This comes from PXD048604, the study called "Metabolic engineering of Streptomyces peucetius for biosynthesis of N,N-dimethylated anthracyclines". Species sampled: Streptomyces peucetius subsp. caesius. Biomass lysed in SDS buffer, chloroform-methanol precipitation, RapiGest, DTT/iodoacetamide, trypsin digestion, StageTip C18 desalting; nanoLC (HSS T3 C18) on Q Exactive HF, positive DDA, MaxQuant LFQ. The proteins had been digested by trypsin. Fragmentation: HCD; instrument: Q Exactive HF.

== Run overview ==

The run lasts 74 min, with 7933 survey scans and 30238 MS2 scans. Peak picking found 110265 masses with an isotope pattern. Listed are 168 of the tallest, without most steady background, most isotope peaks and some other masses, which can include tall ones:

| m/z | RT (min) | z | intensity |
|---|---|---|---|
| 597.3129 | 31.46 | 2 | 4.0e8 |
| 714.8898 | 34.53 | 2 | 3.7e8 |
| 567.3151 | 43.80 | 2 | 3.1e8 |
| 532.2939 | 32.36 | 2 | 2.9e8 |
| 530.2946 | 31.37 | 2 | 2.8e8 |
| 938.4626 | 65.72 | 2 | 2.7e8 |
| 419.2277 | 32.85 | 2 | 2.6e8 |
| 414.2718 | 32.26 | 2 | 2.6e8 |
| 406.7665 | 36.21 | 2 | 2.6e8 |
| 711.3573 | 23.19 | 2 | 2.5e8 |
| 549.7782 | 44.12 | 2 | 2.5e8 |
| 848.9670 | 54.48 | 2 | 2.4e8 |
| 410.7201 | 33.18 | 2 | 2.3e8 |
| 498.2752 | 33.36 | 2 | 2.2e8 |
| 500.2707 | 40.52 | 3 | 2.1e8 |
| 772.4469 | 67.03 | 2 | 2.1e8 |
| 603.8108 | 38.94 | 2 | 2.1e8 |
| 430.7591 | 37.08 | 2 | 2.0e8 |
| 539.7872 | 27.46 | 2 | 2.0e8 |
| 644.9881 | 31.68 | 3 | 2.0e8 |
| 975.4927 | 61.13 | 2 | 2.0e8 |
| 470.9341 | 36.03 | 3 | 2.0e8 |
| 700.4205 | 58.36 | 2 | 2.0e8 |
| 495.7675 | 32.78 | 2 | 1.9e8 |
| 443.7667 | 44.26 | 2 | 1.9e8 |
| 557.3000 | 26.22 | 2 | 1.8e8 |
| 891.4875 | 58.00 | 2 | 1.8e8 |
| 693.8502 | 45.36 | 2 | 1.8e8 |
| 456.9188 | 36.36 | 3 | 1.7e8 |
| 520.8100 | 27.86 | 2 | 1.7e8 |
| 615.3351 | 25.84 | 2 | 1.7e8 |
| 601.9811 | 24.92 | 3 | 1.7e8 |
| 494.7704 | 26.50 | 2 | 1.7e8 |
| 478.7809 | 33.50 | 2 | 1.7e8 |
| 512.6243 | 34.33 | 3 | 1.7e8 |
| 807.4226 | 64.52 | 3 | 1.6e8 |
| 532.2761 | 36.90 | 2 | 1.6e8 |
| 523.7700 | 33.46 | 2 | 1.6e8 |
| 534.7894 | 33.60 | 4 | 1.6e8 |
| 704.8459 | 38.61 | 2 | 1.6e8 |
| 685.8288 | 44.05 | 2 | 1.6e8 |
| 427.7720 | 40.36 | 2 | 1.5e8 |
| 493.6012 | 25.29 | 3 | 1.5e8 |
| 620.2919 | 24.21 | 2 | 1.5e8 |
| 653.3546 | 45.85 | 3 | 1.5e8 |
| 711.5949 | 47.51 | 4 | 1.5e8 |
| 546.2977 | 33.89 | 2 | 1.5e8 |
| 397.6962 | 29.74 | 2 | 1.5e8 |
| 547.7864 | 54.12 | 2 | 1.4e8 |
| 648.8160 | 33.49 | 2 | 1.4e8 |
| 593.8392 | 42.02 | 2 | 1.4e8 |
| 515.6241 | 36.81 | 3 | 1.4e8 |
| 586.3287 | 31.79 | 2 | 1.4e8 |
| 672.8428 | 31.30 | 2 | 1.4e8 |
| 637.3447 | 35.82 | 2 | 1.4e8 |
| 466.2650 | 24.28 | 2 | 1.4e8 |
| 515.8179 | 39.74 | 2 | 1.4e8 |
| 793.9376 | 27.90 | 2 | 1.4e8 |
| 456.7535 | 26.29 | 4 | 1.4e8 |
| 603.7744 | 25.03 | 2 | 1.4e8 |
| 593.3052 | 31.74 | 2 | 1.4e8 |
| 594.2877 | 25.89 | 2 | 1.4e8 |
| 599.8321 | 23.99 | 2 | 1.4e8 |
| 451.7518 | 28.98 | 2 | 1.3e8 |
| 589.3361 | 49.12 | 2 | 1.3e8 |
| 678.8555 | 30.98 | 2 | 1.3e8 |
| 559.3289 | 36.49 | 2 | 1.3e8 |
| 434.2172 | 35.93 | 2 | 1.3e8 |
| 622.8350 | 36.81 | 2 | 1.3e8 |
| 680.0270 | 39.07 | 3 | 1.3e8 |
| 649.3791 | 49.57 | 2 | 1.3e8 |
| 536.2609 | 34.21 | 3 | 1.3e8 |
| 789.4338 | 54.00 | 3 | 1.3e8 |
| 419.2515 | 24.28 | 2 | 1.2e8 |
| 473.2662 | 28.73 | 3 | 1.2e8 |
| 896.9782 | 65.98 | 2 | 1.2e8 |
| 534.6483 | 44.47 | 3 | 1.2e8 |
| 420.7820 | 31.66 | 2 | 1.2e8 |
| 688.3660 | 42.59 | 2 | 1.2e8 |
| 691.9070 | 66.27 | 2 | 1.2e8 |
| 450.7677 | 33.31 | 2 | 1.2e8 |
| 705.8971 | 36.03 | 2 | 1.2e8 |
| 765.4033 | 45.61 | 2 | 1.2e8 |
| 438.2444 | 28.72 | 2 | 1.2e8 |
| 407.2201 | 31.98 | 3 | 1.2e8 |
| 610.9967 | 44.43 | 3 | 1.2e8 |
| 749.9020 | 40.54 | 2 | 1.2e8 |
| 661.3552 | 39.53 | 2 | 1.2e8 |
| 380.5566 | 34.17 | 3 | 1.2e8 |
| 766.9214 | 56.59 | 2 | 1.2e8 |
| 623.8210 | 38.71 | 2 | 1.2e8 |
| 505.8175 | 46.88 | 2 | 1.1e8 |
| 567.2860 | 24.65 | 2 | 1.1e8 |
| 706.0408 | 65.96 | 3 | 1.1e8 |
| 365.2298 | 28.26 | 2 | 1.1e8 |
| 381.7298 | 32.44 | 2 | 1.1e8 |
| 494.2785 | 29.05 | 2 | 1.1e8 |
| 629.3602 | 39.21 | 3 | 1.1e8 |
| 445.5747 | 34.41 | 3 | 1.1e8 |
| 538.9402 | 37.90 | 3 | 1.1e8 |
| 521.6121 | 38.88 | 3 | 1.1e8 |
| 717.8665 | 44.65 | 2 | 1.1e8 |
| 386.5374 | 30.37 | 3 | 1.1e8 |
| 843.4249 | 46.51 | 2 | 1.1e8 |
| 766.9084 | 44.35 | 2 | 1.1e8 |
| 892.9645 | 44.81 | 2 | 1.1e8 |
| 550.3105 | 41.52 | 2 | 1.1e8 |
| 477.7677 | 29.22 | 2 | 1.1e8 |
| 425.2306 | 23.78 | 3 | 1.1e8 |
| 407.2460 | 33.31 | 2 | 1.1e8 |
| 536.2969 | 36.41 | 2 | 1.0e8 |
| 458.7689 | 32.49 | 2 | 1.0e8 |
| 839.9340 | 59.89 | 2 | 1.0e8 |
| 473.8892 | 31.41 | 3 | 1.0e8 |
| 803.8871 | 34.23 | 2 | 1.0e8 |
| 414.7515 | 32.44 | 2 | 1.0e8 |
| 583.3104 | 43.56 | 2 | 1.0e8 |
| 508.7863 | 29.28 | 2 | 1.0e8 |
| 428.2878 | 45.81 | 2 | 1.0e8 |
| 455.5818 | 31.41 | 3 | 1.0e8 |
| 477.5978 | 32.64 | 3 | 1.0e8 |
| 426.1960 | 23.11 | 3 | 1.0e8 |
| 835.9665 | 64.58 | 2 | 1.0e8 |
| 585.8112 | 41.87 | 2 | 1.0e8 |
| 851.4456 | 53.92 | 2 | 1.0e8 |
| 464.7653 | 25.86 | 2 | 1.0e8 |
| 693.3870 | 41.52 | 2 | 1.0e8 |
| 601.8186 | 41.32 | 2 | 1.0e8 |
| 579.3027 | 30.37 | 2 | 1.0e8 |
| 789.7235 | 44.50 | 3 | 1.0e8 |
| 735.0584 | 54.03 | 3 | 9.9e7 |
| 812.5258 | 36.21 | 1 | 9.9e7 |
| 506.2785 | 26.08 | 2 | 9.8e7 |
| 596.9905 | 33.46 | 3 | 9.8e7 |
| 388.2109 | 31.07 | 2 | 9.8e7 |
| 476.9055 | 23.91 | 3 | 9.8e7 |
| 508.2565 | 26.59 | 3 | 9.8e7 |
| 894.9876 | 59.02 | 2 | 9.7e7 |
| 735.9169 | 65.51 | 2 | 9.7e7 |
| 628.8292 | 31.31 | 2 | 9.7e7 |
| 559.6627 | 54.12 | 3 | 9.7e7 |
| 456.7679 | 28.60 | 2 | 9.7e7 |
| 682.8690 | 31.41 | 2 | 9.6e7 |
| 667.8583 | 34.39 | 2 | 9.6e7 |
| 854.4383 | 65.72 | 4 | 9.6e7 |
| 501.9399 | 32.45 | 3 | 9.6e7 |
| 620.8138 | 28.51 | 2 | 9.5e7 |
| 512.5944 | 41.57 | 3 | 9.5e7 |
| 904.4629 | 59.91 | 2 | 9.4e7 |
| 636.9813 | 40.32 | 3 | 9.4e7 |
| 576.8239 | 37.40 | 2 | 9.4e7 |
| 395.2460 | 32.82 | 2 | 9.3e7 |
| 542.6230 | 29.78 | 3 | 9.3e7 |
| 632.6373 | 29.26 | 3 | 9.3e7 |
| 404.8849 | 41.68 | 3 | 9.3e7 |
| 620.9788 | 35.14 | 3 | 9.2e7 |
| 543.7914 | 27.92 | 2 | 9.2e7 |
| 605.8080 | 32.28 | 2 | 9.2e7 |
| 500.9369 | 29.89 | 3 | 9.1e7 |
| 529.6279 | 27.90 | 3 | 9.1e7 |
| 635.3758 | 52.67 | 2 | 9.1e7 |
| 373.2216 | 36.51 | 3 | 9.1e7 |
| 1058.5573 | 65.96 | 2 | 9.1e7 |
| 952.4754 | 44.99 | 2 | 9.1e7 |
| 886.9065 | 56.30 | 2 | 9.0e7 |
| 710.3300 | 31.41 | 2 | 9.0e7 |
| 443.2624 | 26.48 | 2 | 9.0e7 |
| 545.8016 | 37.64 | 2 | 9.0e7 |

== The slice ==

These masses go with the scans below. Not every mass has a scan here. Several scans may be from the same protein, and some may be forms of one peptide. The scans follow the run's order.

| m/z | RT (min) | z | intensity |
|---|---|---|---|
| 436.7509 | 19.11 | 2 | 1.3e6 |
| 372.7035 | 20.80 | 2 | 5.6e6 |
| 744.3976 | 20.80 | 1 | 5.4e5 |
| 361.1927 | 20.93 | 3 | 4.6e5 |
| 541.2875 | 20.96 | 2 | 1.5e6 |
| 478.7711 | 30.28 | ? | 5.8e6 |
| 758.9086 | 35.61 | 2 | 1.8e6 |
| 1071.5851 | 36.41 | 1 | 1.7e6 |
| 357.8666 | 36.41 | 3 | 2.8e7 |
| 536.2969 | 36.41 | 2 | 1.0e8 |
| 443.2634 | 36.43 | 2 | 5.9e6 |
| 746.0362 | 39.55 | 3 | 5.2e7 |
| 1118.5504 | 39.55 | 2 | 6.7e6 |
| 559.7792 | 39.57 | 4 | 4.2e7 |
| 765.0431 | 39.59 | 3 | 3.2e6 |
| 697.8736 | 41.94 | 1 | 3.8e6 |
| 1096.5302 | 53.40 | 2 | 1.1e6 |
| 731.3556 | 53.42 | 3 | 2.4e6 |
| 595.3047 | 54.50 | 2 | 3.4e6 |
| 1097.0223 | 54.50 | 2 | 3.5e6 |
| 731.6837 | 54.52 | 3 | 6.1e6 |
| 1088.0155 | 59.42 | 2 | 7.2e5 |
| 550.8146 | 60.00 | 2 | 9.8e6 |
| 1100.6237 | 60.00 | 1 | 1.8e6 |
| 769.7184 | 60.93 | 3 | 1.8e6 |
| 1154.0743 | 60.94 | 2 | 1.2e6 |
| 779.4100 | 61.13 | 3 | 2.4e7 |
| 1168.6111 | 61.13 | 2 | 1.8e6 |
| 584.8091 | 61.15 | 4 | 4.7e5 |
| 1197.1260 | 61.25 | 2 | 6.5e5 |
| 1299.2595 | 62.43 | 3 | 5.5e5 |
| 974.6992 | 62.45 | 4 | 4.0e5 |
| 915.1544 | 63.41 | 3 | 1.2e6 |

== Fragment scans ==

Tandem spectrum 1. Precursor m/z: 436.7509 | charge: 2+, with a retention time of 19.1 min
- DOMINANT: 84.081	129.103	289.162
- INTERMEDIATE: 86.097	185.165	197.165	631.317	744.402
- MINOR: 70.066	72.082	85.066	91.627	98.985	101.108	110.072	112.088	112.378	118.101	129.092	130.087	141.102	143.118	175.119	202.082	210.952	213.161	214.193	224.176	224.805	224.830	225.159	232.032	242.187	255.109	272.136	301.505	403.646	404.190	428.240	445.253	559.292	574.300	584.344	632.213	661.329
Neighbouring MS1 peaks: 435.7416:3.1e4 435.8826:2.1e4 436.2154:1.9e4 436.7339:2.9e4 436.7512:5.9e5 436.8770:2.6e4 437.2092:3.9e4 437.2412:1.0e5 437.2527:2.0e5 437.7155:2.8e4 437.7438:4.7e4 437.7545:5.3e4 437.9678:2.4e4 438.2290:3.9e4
Interpretation: KLGGIDNR
Assignment confidence: 99%
Fragment ions: y1 at 175.12; y2 at 289.16; y3 at 404.19; y5 at 574.30; y6 at 631.32; y7 at 744.40; b2 at 242.19; b6 at 584.34; y2-NH3 at 272.14; b2-H2O at 224.18; b2-NH3 at 225.16; a1 at 101.11; a2 at 214.19; precursor-NH3++ at 428.24; immonium K-NH3 at 84.08; immonium L/I at 86.10; immonium R-NH3 at 112.09

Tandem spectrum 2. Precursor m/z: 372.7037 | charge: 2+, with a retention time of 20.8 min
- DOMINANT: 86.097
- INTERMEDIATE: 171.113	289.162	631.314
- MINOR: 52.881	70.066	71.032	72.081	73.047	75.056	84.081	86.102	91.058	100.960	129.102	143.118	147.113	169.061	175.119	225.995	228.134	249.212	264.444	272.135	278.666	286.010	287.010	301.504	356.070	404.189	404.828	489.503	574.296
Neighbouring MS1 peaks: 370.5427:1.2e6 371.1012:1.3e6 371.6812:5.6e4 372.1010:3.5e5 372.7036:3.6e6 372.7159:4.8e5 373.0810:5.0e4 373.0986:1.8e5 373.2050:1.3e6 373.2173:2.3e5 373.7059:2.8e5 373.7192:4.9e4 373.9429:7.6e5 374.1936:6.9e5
Against scan 1, this peptide measures about 128.09 Da lighter. Recurring here: scan 1's y1, y2, y3, y5 and y6.
Interpretation: LGGIDNR
Assignment confidence: 99%
Fragment ions: y1 at 175.12; y2 at 289.16; y3 at 404.19; y5 at 574.30; y6 at 631.31; b2 at 171.11; b3 at 228.13; y2-NH3 at 272.14; a2 at 143.12; immonium L/I at 86.10

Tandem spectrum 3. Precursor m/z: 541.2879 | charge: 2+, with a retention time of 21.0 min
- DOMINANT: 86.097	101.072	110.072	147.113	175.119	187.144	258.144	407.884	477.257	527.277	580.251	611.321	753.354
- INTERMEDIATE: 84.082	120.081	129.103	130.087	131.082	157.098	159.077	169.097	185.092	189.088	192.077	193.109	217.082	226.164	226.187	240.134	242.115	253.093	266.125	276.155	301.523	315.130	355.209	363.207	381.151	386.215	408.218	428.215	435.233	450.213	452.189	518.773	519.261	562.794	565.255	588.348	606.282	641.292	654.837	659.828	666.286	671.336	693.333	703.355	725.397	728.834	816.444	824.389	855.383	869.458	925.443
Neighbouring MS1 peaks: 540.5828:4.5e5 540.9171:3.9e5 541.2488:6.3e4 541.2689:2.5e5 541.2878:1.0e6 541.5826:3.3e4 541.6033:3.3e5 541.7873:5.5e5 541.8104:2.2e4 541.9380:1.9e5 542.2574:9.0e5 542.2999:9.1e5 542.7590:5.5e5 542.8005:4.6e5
Interpretation: [Carbamidomethyl]-AHDAQLIEK
Assignment confidence: 85%
Fragment ions: y1 at 147.11; y2 at 276.16; y7 at 816.44; y8++ at 477.26; b2 at 266.13; b3 at 381.15; b4 at 452.19; b5 at 580.25; b6 at 693.33; y1-H2O at 129.10; y1-NH3 at 130.09; y2-H2O at 258.14; a1 at 101.07; int. DAQ at 315.13; int. DAQL at 428.22; immonium K-NH3 at 84.08; immonium L/I at 86.10; immonium H at 110.07

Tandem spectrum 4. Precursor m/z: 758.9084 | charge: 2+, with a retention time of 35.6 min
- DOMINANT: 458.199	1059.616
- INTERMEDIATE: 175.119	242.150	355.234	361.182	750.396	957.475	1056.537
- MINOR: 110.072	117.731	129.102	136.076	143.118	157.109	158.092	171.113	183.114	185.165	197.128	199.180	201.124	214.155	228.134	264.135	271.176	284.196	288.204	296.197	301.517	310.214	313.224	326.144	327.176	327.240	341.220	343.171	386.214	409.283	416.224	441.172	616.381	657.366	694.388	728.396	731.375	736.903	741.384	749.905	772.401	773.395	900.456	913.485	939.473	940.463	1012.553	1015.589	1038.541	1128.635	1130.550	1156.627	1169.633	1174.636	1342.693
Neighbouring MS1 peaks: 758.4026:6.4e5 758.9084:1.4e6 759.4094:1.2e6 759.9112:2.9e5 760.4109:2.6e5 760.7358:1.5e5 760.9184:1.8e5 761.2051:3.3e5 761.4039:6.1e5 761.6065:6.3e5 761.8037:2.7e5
Interpretation: RGEDTISVTGNVLR
Assignment confidence: 90%
Fragment ions: y1 at 175.12; y2 at 288.20; y10 at 1059.62; y11 at 1174.64; b3 at 343.17; b4 at 458.20; b11 at 1130.55; b13 at 1342.69; y1-H2O at 157.11; y1-NH3 at 158.09; y2-NH3 at 271.18; y11-H2O at 1156.63; b3-NH3 at 326.14; b4-NH3 at 441.17; precursor-H2O++ at 749.91; precursor-NH3++ at 750.40; int. IS-H2O at 183.11; int. IS at 201.12

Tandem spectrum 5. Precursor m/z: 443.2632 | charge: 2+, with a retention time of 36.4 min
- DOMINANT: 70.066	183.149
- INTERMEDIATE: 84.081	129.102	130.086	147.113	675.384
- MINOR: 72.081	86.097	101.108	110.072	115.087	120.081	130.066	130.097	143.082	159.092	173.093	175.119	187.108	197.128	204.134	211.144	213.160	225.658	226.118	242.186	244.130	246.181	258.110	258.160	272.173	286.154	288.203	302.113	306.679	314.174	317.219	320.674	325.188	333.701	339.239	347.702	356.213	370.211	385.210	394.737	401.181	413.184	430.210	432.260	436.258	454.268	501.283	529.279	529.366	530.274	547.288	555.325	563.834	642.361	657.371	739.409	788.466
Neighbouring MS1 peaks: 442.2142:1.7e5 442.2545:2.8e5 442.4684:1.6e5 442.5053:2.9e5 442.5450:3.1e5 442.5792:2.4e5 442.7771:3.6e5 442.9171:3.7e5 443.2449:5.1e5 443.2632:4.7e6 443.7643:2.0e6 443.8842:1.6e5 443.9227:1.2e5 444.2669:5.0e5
Interpretation: PIKDWVK
Assignment confidence: 99%
Fragment ions: y1 at 147.11; y2 at 246.18; y3 at 432.26; y4 at 547.29; y5 at 675.38; y6 at 788.47; y6++ at 394.74; b2 at 211.14; b3 at 339.24; b4 at 454.27; b5++ at 320.67; b6 at 739.41; b6++ at 370.21; y1-H2O at 129.10; y1-NH3 at 130.09; y4-H2O at 529.28; y5-H2O at 657.37; b4-H2O at 436.26; a2 at 183.15; int. IK at 242.19; int. KD at 244.13; int. WV-CO at 258.16; int. WV at 286.15; int. DW at 302.11; int. DWV at 401.18; int. KDW at 430.21; immonium P at 70.07; immonium V at 72.08; immonium K-NH3 at 84.08; immonium L/I at 86.10; immonium K at 101.11; immonium W at 159.09

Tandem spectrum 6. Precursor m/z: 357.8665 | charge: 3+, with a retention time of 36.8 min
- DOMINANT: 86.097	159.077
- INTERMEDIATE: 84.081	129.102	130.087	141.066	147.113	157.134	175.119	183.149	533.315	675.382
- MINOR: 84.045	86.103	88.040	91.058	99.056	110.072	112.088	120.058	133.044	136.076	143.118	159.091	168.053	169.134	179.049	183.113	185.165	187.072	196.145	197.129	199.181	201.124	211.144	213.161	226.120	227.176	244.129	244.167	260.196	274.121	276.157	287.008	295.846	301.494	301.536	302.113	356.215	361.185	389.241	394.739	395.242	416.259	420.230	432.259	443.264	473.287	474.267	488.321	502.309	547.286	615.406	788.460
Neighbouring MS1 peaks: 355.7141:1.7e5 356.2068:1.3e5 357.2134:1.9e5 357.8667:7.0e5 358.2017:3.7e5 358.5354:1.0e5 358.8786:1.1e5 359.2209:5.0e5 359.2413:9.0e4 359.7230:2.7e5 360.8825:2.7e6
Relative to scan 5, this peptide measures about 186.07 Da heavier. The two peak together, so the shorter may have broken off the longer in the ion source. Recurring here: that scan's y1, y3, y4, y5, y6 and y6++.
Interpretation: DAPIKDWVK
Assignment confidence: 99%
Fragment ions: y1 at 147.11; y3 at 432.26; y4 at 547.29; y5 at 675.38; y6 at 788.46; y6++ at 394.74; y7++ at 443.26; y7+++ at 295.85; b2 at 187.07; y1-H2O at 129.10; y1-NH3 at 130.09; a1 at 88.04; a2 at 159.08; immonium K-NH3 at 84.08; immonium L/I at 86.10; immonium W at 159.09

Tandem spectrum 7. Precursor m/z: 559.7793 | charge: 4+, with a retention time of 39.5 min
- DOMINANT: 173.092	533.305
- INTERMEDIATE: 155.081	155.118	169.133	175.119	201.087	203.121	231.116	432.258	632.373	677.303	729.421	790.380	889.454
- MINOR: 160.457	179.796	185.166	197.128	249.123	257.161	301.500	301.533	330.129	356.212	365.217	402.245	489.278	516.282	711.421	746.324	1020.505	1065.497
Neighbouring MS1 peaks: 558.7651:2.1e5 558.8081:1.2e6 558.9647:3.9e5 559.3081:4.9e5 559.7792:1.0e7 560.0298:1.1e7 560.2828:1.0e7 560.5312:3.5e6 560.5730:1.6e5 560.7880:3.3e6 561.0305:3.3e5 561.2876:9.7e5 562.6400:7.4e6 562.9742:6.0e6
Interpretation: AEEYGSHDKTFEIPVTGTVR
Assignment confidence: 90%
Fragment ions: y1 at 175.12; y4 at 432.26; y5 at 533.31; y6 at 632.37; y7 at 729.42; y7++ at 365.22; b2 at 201.09; b3 at 330.13; y2-NH3 at 257.16; y5-NH3 at 516.28; y7-H2O at 711.42; y7-H2O++ at 356.21; a2 at 173.09; int. PV-CO at 169.13; int. PV at 197.13; int. TF at 249.12

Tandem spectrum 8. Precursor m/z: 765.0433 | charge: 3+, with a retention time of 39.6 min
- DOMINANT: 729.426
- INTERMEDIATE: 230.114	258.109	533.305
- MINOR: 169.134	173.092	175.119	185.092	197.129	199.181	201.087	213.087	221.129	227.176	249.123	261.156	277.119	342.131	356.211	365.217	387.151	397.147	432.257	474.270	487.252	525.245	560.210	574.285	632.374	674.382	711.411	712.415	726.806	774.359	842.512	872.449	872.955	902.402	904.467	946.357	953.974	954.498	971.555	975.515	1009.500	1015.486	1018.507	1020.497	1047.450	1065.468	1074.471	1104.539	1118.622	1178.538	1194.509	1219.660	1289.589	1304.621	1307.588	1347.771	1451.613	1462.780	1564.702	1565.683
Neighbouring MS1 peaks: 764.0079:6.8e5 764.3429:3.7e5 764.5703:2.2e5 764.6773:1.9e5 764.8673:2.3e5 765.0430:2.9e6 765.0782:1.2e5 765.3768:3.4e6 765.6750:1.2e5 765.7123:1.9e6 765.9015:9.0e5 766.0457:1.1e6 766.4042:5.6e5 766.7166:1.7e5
Against scan 7, this peptide measures about 57.02 Da heavier. Recurring here: scan 7's y1, y4, y5, y6, y7 and y7++. Shifted by that mass: scan 7's b2 to 258.11, b3 to 387.15.
Interpretation: [Carbamidomethyl]-AEEYGSHDKTFEIPVTGTVR
Assignment confidence: 65%
Lower-ranked matches: AE[Carbamidomethyl]EYGSHDKTFEIPVTGTVR (prob. 5%)
Fragment ions (best match): y1 at 175.12; y4 at 432.26; y5 at 533.31; y6 at 632.37; y7 at 729.43; y7++ at 365.22; y8 at 842.51; y9 at 971.56; y10 at 1118.62; y11 at 1219.66; y12 at 1347.77; y12++ at 674.38; y13 at 1462.78; y16++ at 872.45; y18++ at 1018.51; b2 at 258.11; b3 at 387.15; b8 at 946.36; b12 at 1451.61; b13 at 1564.70; y7-H2O at 711.41; y7-H2O++ at 356.21; y18-H2O++ at 1009.50; a2 at 230.11; int. PV-CO at 169.13; int. PV at 197.13; int. TF-CO at 221.13; int. TF at 249.12; int. FE at 277.12; int. GSHD at 397.15; int. FEIP at 487.25; y16++ M+1 at 872.96

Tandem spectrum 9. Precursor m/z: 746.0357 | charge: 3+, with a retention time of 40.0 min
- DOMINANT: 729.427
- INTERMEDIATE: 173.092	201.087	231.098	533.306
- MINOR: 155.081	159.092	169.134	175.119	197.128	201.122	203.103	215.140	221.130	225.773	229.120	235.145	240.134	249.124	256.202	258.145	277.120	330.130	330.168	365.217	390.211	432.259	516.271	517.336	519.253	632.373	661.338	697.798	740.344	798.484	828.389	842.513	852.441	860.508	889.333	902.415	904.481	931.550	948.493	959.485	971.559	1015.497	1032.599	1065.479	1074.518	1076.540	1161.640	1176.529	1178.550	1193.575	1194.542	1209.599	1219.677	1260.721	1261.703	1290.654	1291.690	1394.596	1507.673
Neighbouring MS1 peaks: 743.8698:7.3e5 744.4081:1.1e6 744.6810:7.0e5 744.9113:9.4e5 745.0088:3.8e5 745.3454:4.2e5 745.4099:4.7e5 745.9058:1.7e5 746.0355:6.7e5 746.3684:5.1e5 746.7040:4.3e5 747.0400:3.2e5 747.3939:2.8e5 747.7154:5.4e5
The same neutral mass as scan 7, at another charge and at about the same time. The peaks in common include that scan's b2, b3, y1, y4, y5, y6, y7 and y7++.
Interpretation: AEEYGSHDKTFEIPVTGTVR
Assignment confidence: 99%
Fragment ions: y1 at 175.12; y4 at 432.26; y5 at 533.31; y6 at 632.37; y7 at 729.43; y7++ at 365.22; y8 at 842.51; y9 at 971.56; y11 at 1219.68; b2 at 201.09; b3 at 330.13; b8 at 889.33; b12 at 1394.60; b12++ at 697.80; b13 at 1507.67; y19-NH3++ at 1074.52; a2 at 173.09; int. PV-CO at 169.13; int. PV at 197.13; int. VT at 201.12; int. TF-CO at 221.13; int. VTG-H2O at 240.13; int. TF at 249.12; int. VTG at 258.15; int. FE at 277.12
Another precursor seems to contribute: TEVETALTELKEK (2+, m/z 745.90): b2 at 231.10; b3 at 330.17; y4 at 517.34; y7 at 860.51; y8 at 931.55; y9 at 1032.60; y10 at 1161.64

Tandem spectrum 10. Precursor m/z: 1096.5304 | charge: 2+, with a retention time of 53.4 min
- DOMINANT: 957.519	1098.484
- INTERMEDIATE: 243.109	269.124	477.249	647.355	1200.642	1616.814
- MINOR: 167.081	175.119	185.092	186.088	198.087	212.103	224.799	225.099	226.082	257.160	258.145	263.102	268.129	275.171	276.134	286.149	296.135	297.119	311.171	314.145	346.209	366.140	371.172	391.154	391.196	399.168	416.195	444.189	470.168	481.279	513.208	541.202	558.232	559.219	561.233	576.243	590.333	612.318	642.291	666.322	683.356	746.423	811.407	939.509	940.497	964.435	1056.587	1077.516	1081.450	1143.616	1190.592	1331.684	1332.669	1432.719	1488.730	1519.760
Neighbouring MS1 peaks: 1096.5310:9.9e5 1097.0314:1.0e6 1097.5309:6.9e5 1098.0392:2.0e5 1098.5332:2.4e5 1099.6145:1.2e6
Interpretation: ANGAFDPSTMGSVPNVGLMAQK
Assignment confidence: 98%
Fragment ions: y2 at 275.17; y3 at 346.21; y4 at 477.25; y5 at 590.33; y6 at 647.36; y7 at 746.42; y9 at 957.52; y10 at 1056.59; y11 at 1143.62; y12 at 1200.64; y13 at 1331.68; y14 at 1432.72; y15 at 1519.76; y16 at 1616.81; b2 at 186.09; b3 at 243.11; b4 at 314.15; b6 at 576.24; y2-H2O at 257.16; y2-NH3 at 258.15; y9-NH3 at 940.50; b3-H2O at 225.10; b3-NH3 at 226.08; b4-H2O at 296.14; b4-NH3 at 297.12; b5-NH3 at 444.19; b6-H2O at 558.23; b6-NH3 at 559.22; a4 at 286.15; int. PS-H2O at 167.08; int. PS at 185.09; int. PN at 212.10; int. FD at 263.10; int. GAF at 276.13; int. VPN at 311.17; int. PNVGL at 481.28; int. PSTMGS at 561.23; int. PNVGLM at 612.32

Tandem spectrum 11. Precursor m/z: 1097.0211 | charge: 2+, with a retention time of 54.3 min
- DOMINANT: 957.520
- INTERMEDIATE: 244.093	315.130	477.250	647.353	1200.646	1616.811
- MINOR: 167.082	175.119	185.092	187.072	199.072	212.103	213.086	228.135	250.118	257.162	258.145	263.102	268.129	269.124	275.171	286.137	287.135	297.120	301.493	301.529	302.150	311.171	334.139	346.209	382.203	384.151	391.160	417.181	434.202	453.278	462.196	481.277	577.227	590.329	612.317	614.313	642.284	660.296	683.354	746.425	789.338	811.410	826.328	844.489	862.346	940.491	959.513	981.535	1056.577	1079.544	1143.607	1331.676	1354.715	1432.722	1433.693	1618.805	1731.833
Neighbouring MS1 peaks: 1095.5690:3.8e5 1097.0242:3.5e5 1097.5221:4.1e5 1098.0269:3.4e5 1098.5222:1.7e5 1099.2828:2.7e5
Against scan 10, this peptide measures about 0.98 Da heavier. Recurring here: scan 10's y7, y9, y10, y11, y12, y13, y14 and y16. Moved by the same mass: that scan's b2 to 187.07, b3 to 244.09, b4 to 315.13, b6 to 577.23.
Interpretation: AN[Deamidated]GAFDPSTMGSVPNVGLMAQK
Assignment confidence: 95%
Fragment ions: y2 at 275.17; y3 at 346.21; y4 at 477.25; y5 at 590.33; y6 at 647.35; y7 at 746.43; y9 at 957.52; y10 at 1056.58; y11 at 1143.61; y12 at 1200.65; y13 at 1331.68; y14 at 1432.72; y16 at 1616.81; y17 at 1731.83; b2 at 187.07; b3 at 244.09; b4 at 315.13; b5 at 462.20; b6 at 577.23; b9 at 862.35; y2-H2O at 257.16; y2-NH3 at 258.15; y9-NH3 at 940.49; b4-H2O at 297.12; a4 at 287.14; a5 at 434.20; int. PS-H2O at 167.08; int. PS at 185.09; int. PN at 212.10; int. DP at 213.09; int. FD at 263.10; int. PST-H2O at 268.13; int. PST at 286.14; int. GLM at 302.15; int. VPN at 311.17; int. AFD at 334.14; int. N[Deamidated]GAF at 391.16; int. PSTM at 417.18; int. PNVGL at 481.28; int. PNVGLM at 612.32

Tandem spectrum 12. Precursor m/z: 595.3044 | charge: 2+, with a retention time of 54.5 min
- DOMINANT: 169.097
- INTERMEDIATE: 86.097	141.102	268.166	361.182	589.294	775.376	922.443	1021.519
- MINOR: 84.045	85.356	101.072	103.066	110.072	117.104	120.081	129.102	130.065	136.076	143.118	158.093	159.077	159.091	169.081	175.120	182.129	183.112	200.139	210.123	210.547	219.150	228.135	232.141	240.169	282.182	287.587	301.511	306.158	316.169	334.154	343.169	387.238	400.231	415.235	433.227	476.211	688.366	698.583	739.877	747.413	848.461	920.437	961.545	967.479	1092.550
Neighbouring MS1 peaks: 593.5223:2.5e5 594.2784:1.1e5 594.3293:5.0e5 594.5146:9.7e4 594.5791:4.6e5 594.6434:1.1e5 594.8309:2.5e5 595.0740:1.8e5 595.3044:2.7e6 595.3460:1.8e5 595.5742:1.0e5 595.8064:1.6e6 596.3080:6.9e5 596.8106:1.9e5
Interpretation: PAVFWLDEGR
Assignment confidence: 99%
Fragment ions: y1 at 175.12; y2 at 232.14; y3 at 361.18; y4 at 476.21; y5 at 589.29; y6 at 775.38; y7 at 922.44; y8 at 1021.52; y9 at 1092.55; b2 at 169.10; b3 at 268.17; b4 at 415.24; y1-NH3 at 158.09; y3-H2O at 343.17; a2 at 141.10; a3 at 240.17; a4 at 387.24; int. FW-CO at 306.16; int. FW at 334.15; int. VFW at 433.23; immonium E-H2O at 84.05; immonium L/I at 86.10; immonium F at 120.08; immonium W at 159.09

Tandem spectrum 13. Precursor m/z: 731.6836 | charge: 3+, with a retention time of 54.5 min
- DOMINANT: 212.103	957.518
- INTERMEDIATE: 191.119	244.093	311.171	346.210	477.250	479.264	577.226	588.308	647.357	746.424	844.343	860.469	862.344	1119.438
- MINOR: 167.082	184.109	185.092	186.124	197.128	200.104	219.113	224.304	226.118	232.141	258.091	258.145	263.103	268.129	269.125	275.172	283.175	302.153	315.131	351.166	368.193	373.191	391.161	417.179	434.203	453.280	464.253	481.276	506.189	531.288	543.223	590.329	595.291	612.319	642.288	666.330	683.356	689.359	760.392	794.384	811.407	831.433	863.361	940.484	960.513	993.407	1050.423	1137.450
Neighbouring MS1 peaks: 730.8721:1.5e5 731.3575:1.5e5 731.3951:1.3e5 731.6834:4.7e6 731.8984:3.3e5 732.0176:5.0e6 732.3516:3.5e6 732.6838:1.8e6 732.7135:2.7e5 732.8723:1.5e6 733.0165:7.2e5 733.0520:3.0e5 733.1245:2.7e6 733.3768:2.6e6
Same neutral mass as scan 11, at another charge and at about the same time. The peaks in common include scan 11's b6, y2, y3, y4, y5, y6, y7 and y9.
Interpretation: AN[Deamidated]GAFDPSTMGSVPNVGLMAQK
Assignment confidence: 95%
Fragment ions: y2 at 275.17; y3 at 346.21; y4 at 477.25; y5 at 590.33; y6 at 647.36; y7 at 746.42; y8 at 860.47; y9 at 957.52; y9++ at 479.26; y15++ at 760.39; b3 at 244.09; b4 at 315.13; b6 at 577.23; b10 at 993.41; b11 at 1050.42; b12 at 1137.45; y2-NH3 at 258.15; b9-H2O at 844.34; b12-H2O at 1119.44; int. PS-H2O at 167.08; int. PN-CO at 184.11; int. PS at 185.09; int. AF-CO at 191.12; int. VP at 197.13; int. AQ at 200.10; int. PN at 212.10; int. AF at 219.11; int. FD at 263.10; int. GLM at 302.15; int. VPN at 311.17; int. PNVG at 368.19; int. GLMA at 373.19; int. N[Deamidated]GAF at 391.16; int. PSTM at 417.18; int. PNVGL at 481.28; int. PNVGLM at 612.32

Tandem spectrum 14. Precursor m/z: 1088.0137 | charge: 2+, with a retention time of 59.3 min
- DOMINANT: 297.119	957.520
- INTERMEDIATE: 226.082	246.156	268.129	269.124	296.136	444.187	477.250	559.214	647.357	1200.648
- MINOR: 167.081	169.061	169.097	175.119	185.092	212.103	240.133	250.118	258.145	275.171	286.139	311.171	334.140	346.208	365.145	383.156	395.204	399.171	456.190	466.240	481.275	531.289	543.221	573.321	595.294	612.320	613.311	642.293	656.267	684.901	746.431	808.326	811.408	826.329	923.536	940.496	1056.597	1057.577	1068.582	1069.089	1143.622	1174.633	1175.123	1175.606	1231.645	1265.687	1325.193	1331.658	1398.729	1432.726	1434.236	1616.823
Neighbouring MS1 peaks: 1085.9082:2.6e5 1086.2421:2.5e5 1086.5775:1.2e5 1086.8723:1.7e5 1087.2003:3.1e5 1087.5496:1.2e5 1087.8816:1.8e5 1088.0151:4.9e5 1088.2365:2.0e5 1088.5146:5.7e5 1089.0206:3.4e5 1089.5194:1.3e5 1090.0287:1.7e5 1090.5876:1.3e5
Compared with scan 10, this peptide measures about 17.03 Da lighter. The peaks in common include that scan's y6, y7, y9, y10, y11, y12, y14 and y16. Shifted by that mass: that scan's b3 to 226.08, b4 to 297.12, b6 to 559.21.
Interpretation: AN[Ammonia-loss]GAFDPSTMGSVPNVGLMAQK
Assignment confidence: 75%
Fragment ions: y2 at 275.17; y3 at 346.21; y4 at 477.25; y6 at 647.36; y7 at 746.43; y9 at 957.52; y10 at 1056.60; y11 at 1143.62; y12 at 1200.65; y14 at 1432.73; y16 at 1616.82; b2 at 169.06; b3 at 226.08; b4 at 297.12; b5 at 444.19; b6 at 559.21; b7 at 656.27; y2-NH3 at 258.15; y9-NH3 at 940.50; b9-H2O at 826.33; a4 at 269.12; int. PS-H2O at 167.08; int. PS at 185.09; int. PN at 212.10; int. PST-H2O at 268.13; int. PST at 286.14; int. VPN at 311.17; int. AFD at 334.14; int. PNVGL at 481.28; int. PNVGLM at 612.32

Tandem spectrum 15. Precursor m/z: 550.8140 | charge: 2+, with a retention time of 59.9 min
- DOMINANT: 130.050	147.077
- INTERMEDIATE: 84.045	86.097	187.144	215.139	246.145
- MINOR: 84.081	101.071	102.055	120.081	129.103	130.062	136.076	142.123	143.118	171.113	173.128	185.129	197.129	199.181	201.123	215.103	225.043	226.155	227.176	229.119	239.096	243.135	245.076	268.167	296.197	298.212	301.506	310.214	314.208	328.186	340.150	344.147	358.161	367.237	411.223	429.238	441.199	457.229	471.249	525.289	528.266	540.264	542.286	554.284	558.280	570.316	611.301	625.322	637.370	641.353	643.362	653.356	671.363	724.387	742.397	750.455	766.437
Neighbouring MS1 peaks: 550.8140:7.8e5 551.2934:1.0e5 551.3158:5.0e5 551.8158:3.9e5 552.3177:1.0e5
Interpretation: TIVDELIAVQ
Assignment confidence: 99%
Fragment ions: y1 at 147.08; y2 at 246.15; b2 at 215.14; b3 at 314.21; b4 at 429.24; b5 at 558.28; b6 at 671.36; y1-NH3 at 130.05; y2-NH3 at 229.12; b2-H2O at 197.13; b3-H2O at 296.20; b4-H2O at 411.22; b5-H2O at 540.26; b6-H2O at 653.36; b7-H2O at 766.44; a2 at 187.14; int. AV-CO at 143.12; int. AV at 171.11; int. IA at 185.13; int. LI-CO at 199.18; int. VD at 215.10; int. LI at 227.18; int. EL at 243.14; int. DE at 245.08; int. LIA at 298.21; int. IVD at 328.19; int. DEL-H2O at 340.15; int. VDE at 344.15; int. DEL at 358.16; int. IVDE at 457.23; int. DELI at 471.25; immonium E-H2O at 84.05; immonium L/I at 86.10; immonium Q at 101.07; immonium E at 102.06

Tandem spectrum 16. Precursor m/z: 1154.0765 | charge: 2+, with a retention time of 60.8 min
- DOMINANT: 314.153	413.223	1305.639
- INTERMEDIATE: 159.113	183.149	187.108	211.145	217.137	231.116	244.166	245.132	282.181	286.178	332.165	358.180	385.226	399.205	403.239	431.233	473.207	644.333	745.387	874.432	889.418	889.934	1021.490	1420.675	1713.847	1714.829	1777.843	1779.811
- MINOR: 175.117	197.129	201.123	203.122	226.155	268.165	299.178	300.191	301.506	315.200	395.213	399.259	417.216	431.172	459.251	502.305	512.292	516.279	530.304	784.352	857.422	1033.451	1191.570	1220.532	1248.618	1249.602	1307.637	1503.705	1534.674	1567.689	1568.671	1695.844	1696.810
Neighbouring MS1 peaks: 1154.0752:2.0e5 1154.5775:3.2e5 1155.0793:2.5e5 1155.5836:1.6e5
Interpretation: MLSVVPLM[Oxidation]N[Deamidated]GGGLFETGAGGSAPK
Assignment confidence: 99%
Fragment ions: y2 at 244.17; y3 at 315.20; y5 at 459.25; y6 at 516.28; y8 at 644.33; y9 at 745.39; y10 at 874.43; y11 at 1021.49; y14 at 1248.62; y15 at 1305.64; y16 at 1420.68; y17 at 1567.69; y17++ at 784.35; y19 at 1777.84; y19++ at 889.42; b2 at 245.13; b3 at 332.17; b4 at 431.23; b5 at 530.30; y2-H2O at 226.16; y17-CH4SO at 1503.71; y19-CH4SO at 1713.85; y19-CH4SO++ at 857.42; b3-H2O at 314.15; b4-H2O at 413.22; b5-H2O at 512.29; a2 at 217.14; a4 at 403.24; a5 at 502.31; int. SV-CO at 159.11; int. PL-CO at 183.15; int. SV at 187.11; int. VP at 197.13; int. LS at 201.12; int. PL at 211.15; int. SVV-H2O at 268.17; int. LSV-H2O at 282.18; int. SVV at 286.18; int. LSV at 300.19; int. PLM[Oxidation] at 358.18; int. LSVV at 399.26; int. PLM[Oxidation]N[Deamidated] at 473.21

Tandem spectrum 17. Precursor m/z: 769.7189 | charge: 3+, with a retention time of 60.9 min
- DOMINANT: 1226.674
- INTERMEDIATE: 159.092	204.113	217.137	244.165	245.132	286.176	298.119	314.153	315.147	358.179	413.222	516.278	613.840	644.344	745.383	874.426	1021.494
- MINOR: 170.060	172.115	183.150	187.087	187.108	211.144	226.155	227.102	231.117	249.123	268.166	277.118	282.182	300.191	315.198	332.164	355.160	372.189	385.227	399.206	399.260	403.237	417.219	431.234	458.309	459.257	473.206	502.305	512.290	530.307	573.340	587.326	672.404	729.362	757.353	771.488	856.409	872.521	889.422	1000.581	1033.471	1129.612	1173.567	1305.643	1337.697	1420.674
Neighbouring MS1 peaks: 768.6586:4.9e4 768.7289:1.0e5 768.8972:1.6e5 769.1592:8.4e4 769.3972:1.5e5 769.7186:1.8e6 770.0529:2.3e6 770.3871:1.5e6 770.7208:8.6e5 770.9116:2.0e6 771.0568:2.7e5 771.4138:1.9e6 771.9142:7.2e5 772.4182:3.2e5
Same neutral mass as scan 16, at another charge and at about the same time. Shared peaks include that scan's y5, y6, y9, y10, y11, y15, y16 and y19++.
Interpretation: MLSVVPLM[Oxidation]N[Deamidated]GGGLFETGAGGSAPK
Assignment confidence: 98%
Fragment ions: y2 at 244.17; y5 at 459.26; y6 at 516.28; y9 at 745.38; y10 at 874.43; y11 at 1021.49; y15 at 1305.64; y16 at 1420.67; y19++ at 889.42; b2 at 245.13; b3 at 332.16; b4 at 431.23; b12 at 1173.57; y2-H2O at 226.16; y10-H2O at 856.41; b3-H2O at 314.15; b4-H2O at 413.22; b5-H2O at 512.29; a2 at 217.14; a4 at 403.24; int. PL-CO at 183.15; int. SV at 187.11; int. PL at 211.14; int. FE-CO at 249.12; int. SVV-H2O at 268.17; int. FE at 277.12; int. LSV-H2O at 282.18; int. SVV at 286.18; int. LSV at 300.19; int. PLM[Oxidation] at 358.18; int. LSVV at 399.26; int. PLM[Oxidation]N[Deamidated] at 473.21

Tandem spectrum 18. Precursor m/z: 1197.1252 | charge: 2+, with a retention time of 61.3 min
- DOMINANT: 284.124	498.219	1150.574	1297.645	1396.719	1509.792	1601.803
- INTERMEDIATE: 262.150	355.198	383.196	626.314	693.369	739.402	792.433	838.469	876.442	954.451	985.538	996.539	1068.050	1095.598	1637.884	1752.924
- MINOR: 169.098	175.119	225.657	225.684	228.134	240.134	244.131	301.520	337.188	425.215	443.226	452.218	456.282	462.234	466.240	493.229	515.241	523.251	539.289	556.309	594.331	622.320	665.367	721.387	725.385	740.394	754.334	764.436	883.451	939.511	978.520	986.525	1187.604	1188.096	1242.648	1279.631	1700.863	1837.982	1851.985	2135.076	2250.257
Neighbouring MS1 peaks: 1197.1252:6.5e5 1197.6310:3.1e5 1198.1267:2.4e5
Interpretation: no reliable match

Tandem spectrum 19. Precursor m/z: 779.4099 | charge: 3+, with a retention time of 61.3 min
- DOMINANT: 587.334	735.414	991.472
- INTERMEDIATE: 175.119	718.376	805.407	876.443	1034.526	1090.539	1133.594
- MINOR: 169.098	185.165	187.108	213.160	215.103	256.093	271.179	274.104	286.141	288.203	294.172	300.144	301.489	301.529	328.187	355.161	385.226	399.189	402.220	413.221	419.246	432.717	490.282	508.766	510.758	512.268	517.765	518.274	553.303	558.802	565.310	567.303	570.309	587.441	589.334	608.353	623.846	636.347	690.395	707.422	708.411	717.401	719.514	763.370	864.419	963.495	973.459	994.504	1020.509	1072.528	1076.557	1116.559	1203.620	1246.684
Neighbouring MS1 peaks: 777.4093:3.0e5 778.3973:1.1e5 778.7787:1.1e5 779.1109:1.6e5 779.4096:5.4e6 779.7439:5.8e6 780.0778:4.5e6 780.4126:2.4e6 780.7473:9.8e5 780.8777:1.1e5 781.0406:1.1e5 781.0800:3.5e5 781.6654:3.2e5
Interpretation: GITNLHVPSDVIVDASMPAMIR
Assignment confidence: 99%
Fragment ions: y1 at 175.12; y2 at 288.20; y3 at 419.25; y4 at 490.28; y5 at 587.33; y5++ at 294.17; y6 at 718.38; y7 at 805.41; y8 at 876.44; y9 at 991.47; y10 at 1090.54; y11 at 1203.62; b6 at 636.35; b7 at 735.41; b10 at 1034.53; b10++ at 517.77; b11 at 1133.59; b11++ at 567.30; b12 at 1246.68; b12++ at 623.85; y2-NH3 at 271.18; y3-NH3 at 402.22; y5-NH3 at 570.31; y9-H2O at 973.46; y10-H2O at 1072.53; b7-H2O at 717.40; b10-H2O++ at 508.77; b11-NH3 at 1116.56; a6 at 608.35; a7 at 707.42; int. PA at 169.10; int. VI-CO at 185.17; int. DV-CO at 187.11; int. VI at 213.16; int. DV at 215.10; int. DAS-H2O at 256.09; int. DAS at 274.10; int. VDA at 286.14; int. DVI at 328.19; int. VPSD at 399.19; int. PAMI at 413.22; int. PSDVI at 512.27

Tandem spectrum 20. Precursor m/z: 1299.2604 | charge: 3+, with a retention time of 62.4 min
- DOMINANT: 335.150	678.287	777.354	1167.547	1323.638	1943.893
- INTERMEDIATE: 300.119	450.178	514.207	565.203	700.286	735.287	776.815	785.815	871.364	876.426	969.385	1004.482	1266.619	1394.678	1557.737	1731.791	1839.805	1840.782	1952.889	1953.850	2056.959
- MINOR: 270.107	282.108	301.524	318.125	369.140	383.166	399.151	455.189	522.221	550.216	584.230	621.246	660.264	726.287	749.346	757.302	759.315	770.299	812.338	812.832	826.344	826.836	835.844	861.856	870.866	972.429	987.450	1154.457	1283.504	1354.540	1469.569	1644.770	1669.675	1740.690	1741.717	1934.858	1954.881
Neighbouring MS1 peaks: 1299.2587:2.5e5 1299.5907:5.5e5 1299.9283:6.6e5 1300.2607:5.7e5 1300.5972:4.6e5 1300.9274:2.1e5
Interpretation: TSGHMWGPDGQEADTVAVLPDSSYAGVYQVVIDDC[Carbamidomethyl]R
Assignment confidence: 99%
Fragment ions: y2 at 335.15; y3 at 450.18; y4 at 565.20; y5 at 678.29; y6 at 777.35; y7 at 876.43; y8 at 1004.48; y9 at 1167.55; y10 at 1266.62; y11 at 1323.64; y12 at 1394.68; y13 at 1557.74; y14 at 1644.77; y15 at 1731.79; y17 at 1943.89; y17++ at 972.43; y18 at 2056.96; b4 at 383.17; b5 at 514.21; b6 at 700.29; b7 at 757.30; b9 at 969.39; b11 at 1154.46; b12 at 1283.50; b13 at 1354.54; b14 at 1469.57; b14++ at 735.29; b15++ at 785.82; b16 at 1669.68; b17++ at 870.87; b18 at 1839.81; b19 at 1952.89; y2-NH3 at 318.13; y8-NH3 at 987.45; b14-H2O++ at 726.29; b15-H2O++ at 776.82; b16-H2O++ at 826.34; b16-NH3++ at 826.84; b17-H2O++ at 861.86; b19-H2O at 1934.86; int. GPD at 270.11; int. PDS-H2O at 282.11; int. PDS at 300.12; int. PDSSY at 550.22; int. PDSSYA at 621.25; b17++ M+1 at 871.36

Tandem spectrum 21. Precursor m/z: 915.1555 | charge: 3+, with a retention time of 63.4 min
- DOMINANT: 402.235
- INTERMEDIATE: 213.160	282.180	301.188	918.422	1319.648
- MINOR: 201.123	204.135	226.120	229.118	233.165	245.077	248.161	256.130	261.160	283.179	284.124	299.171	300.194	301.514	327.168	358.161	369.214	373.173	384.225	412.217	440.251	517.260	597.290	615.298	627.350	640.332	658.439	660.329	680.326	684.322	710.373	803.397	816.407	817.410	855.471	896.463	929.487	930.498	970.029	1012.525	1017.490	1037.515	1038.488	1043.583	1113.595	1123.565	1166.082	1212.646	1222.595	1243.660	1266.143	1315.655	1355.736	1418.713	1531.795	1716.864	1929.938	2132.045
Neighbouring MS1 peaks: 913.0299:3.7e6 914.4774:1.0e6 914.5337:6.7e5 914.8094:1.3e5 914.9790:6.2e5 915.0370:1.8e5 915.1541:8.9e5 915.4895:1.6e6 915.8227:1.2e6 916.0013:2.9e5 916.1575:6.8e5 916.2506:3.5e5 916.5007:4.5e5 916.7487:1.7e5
Interpretation: VLSLSGLDEIGQIVPGKDEIYDPGTK
Assignment confidence: 99%
Fragment ions: y2 at 248.16; y4 at 402.24; y5 at 517.26; y6 at 680.33; y11 at 1222.60; y12 at 1319.65; y12++ at 660.33; y13 at 1418.71; y14 at 1531.80; y16 at 1716.86; y19++ at 1037.52; y22++ at 1166.08; y24++ at 1266.14; b2 at 213.16; b3 at 300.19; b12 at 1212.65; y4-H2O at 384.23; b3-H2O at 282.18; b9-H2O at 896.46; int. LS at 201.12; int. LD at 229.12; int. DE at 245.08; int. PGT at 256.13; int. IGQ at 299.17; int. LDE at 358.16; int. KDE at 373.17; int. PGKDEI at 640.33

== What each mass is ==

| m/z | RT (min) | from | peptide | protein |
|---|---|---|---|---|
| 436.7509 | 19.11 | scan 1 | KLGGIDNR | Isocitrate dehydrogenase [NADP] (A0ABY6I0M4) |
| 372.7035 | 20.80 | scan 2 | LGGIDNR | Isocitrate dehydrogenase [NADP] (A0ABY6I0M4) |
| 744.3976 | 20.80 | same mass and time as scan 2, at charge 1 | LGGIDNR | Isocitrate dehydrogenase [NADP] (A0ABY6I0M4) |
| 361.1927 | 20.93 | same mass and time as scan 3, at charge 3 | [Carbamidomethyl]-AHDAQLIEK | Isocitrate dehydrogenase [NADP] (A0ABY6I0M4) |
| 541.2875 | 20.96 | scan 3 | [Carbamidomethyl]-AHDAQLIEK | Isocitrate dehydrogenase [NADP] (A0ABY6I0M4) |
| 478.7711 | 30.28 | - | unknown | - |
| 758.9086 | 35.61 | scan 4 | RGEDTISVTGNVLR | Isocitrate dehydrogenase [NADP] (A0ABY6I0M4) |
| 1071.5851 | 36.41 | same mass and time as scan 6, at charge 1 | DAPIKDWVK | Isocitrate dehydrogenase [NADP] (A0ABY6I0M4) |
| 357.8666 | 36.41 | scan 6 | DAPIKDWVK | Isocitrate dehydrogenase [NADP] (A0ABY6I0M4) |
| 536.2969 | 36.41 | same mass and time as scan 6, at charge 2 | DAPIKDWVK | Isocitrate dehydrogenase [NADP] (A0ABY6I0M4) |
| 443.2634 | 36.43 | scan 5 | PIKDWVK | Isocitrate dehydrogenase [NADP] (A0ABY6I0M4) |
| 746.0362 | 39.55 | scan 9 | AEEYGSHDKTFEIPVTGTVR | Isocitrate dehydrogenase [NADP] (A0ABY6I0M4) |
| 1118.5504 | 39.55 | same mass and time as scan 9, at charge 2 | AEEYGSHDKTFEIPVTGTVR | Isocitrate dehydrogenase [NADP] (A0ABY6I0M4) |
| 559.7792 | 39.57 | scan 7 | AEEYGSHDKTFEIPVTGTVR | Isocitrate dehydrogenase [NADP] (A0ABY6I0M4) |
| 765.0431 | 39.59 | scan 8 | [Carbamidomethyl]-AEEYGSHDKTFEIPVTGTVR (uncertain) | Isocitrate dehydrogenase [NADP] (A0ABY6I0M4), if the peptide is right |
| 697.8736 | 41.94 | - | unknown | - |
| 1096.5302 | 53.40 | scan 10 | ANGAFDPSTMGSVPNVGLMAQK | Isocitrate dehydrogenase [NADP] (A0ABY6I0M4) |
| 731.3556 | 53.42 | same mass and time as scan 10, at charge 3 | ANGAFDPSTMGSVPNVGLMAQK | Isocitrate dehydrogenase [NADP] (A0ABY6I0M4) |
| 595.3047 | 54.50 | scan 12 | PAVFWLDEGR | Isocitrate dehydrogenase [NADP] (A0ABY6I0M4) |
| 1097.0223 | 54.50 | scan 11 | AN[Deamidated]GAFDPSTMGSVPNVGLMAQK | Isocitrate dehydrogenase [NADP] (A0ABY6I0M4) |
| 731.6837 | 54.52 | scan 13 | AN[Deamidated]GAFDPSTMGSVPNVGLMAQK | Isocitrate dehydrogenase [NADP] (A0ABY6I0M4) |
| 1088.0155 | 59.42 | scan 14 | AN[Ammonia-loss]GAFDPSTMGSVPNVGLMAQK (uncertain) | Isocitrate dehydrogenase [NADP] (A0ABY6I0M4), if the peptide is right |
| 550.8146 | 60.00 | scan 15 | TIVDELIAVQ | Isocitrate dehydrogenase [NADP] (A0ABY6I0M4) |
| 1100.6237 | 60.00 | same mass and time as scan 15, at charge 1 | TIVDELIAVQ | Isocitrate dehydrogenase [NADP] (A0ABY6I0M4) |
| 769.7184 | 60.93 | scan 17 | MLSVVPLM[Oxidation]N[Deamidated]GGGLFETGAGGSAPK | Isocitrate dehydrogenase [NADP] (A0ABY6I0M4) |
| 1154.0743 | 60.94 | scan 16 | MLSVVPLM[Oxidation]N[Deamidated]GGGLFETGAGGSAPK | Isocitrate dehydrogenase [NADP] (A0ABY6I0M4) |
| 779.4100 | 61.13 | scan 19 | GITNLHVPSDVIVDASMPAMIR | Isocitrate dehydrogenase [NADP] (A0ABY6I0M4) |
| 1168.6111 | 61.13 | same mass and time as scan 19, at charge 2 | GITNLHVPSDVIVDASMPAMIR | Isocitrate dehydrogenase [NADP] (A0ABY6I0M4) |
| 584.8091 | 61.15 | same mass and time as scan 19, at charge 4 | GITNLHVPSDVIVDASMPAMIR | Isocitrate dehydrogenase [NADP] (A0ABY6I0M4) |
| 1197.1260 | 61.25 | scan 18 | unknown | - |
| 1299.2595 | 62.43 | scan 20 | TSGHMWGPDGQEADTVAVLPDSSYAGVYQVVIDDC[Carbamidomethyl]R | Isocitrate dehydrogenase [NADP] (A0ABY6I0M4) |
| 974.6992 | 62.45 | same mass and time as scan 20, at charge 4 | TSGHMWGPDGQEADTVAVLPDSSYAGVYQVVIDDC[Carbamidomethyl]R | Isocitrate dehydrogenase [NADP] (A0ABY6I0M4) |
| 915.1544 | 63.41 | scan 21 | VLSLSGLDEIGQIVPGKDEIYDPGTK | - |

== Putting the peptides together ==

- Scans 1, 2, 3, 4, 5, 6, 7, 9, 10, 11, 12, 13, 15, 16, 17, 19 and 20: 13 peptides of Isocitrate dehydrogenase [NADP] (OGH68_02870, A0ABY6I0M4). These scans cover residues 335-434, 461-469, 481-499, 532-545, 563-586, 648-655 and 695-704 of its 739 residues. Scans 8 and 14 may belong here too.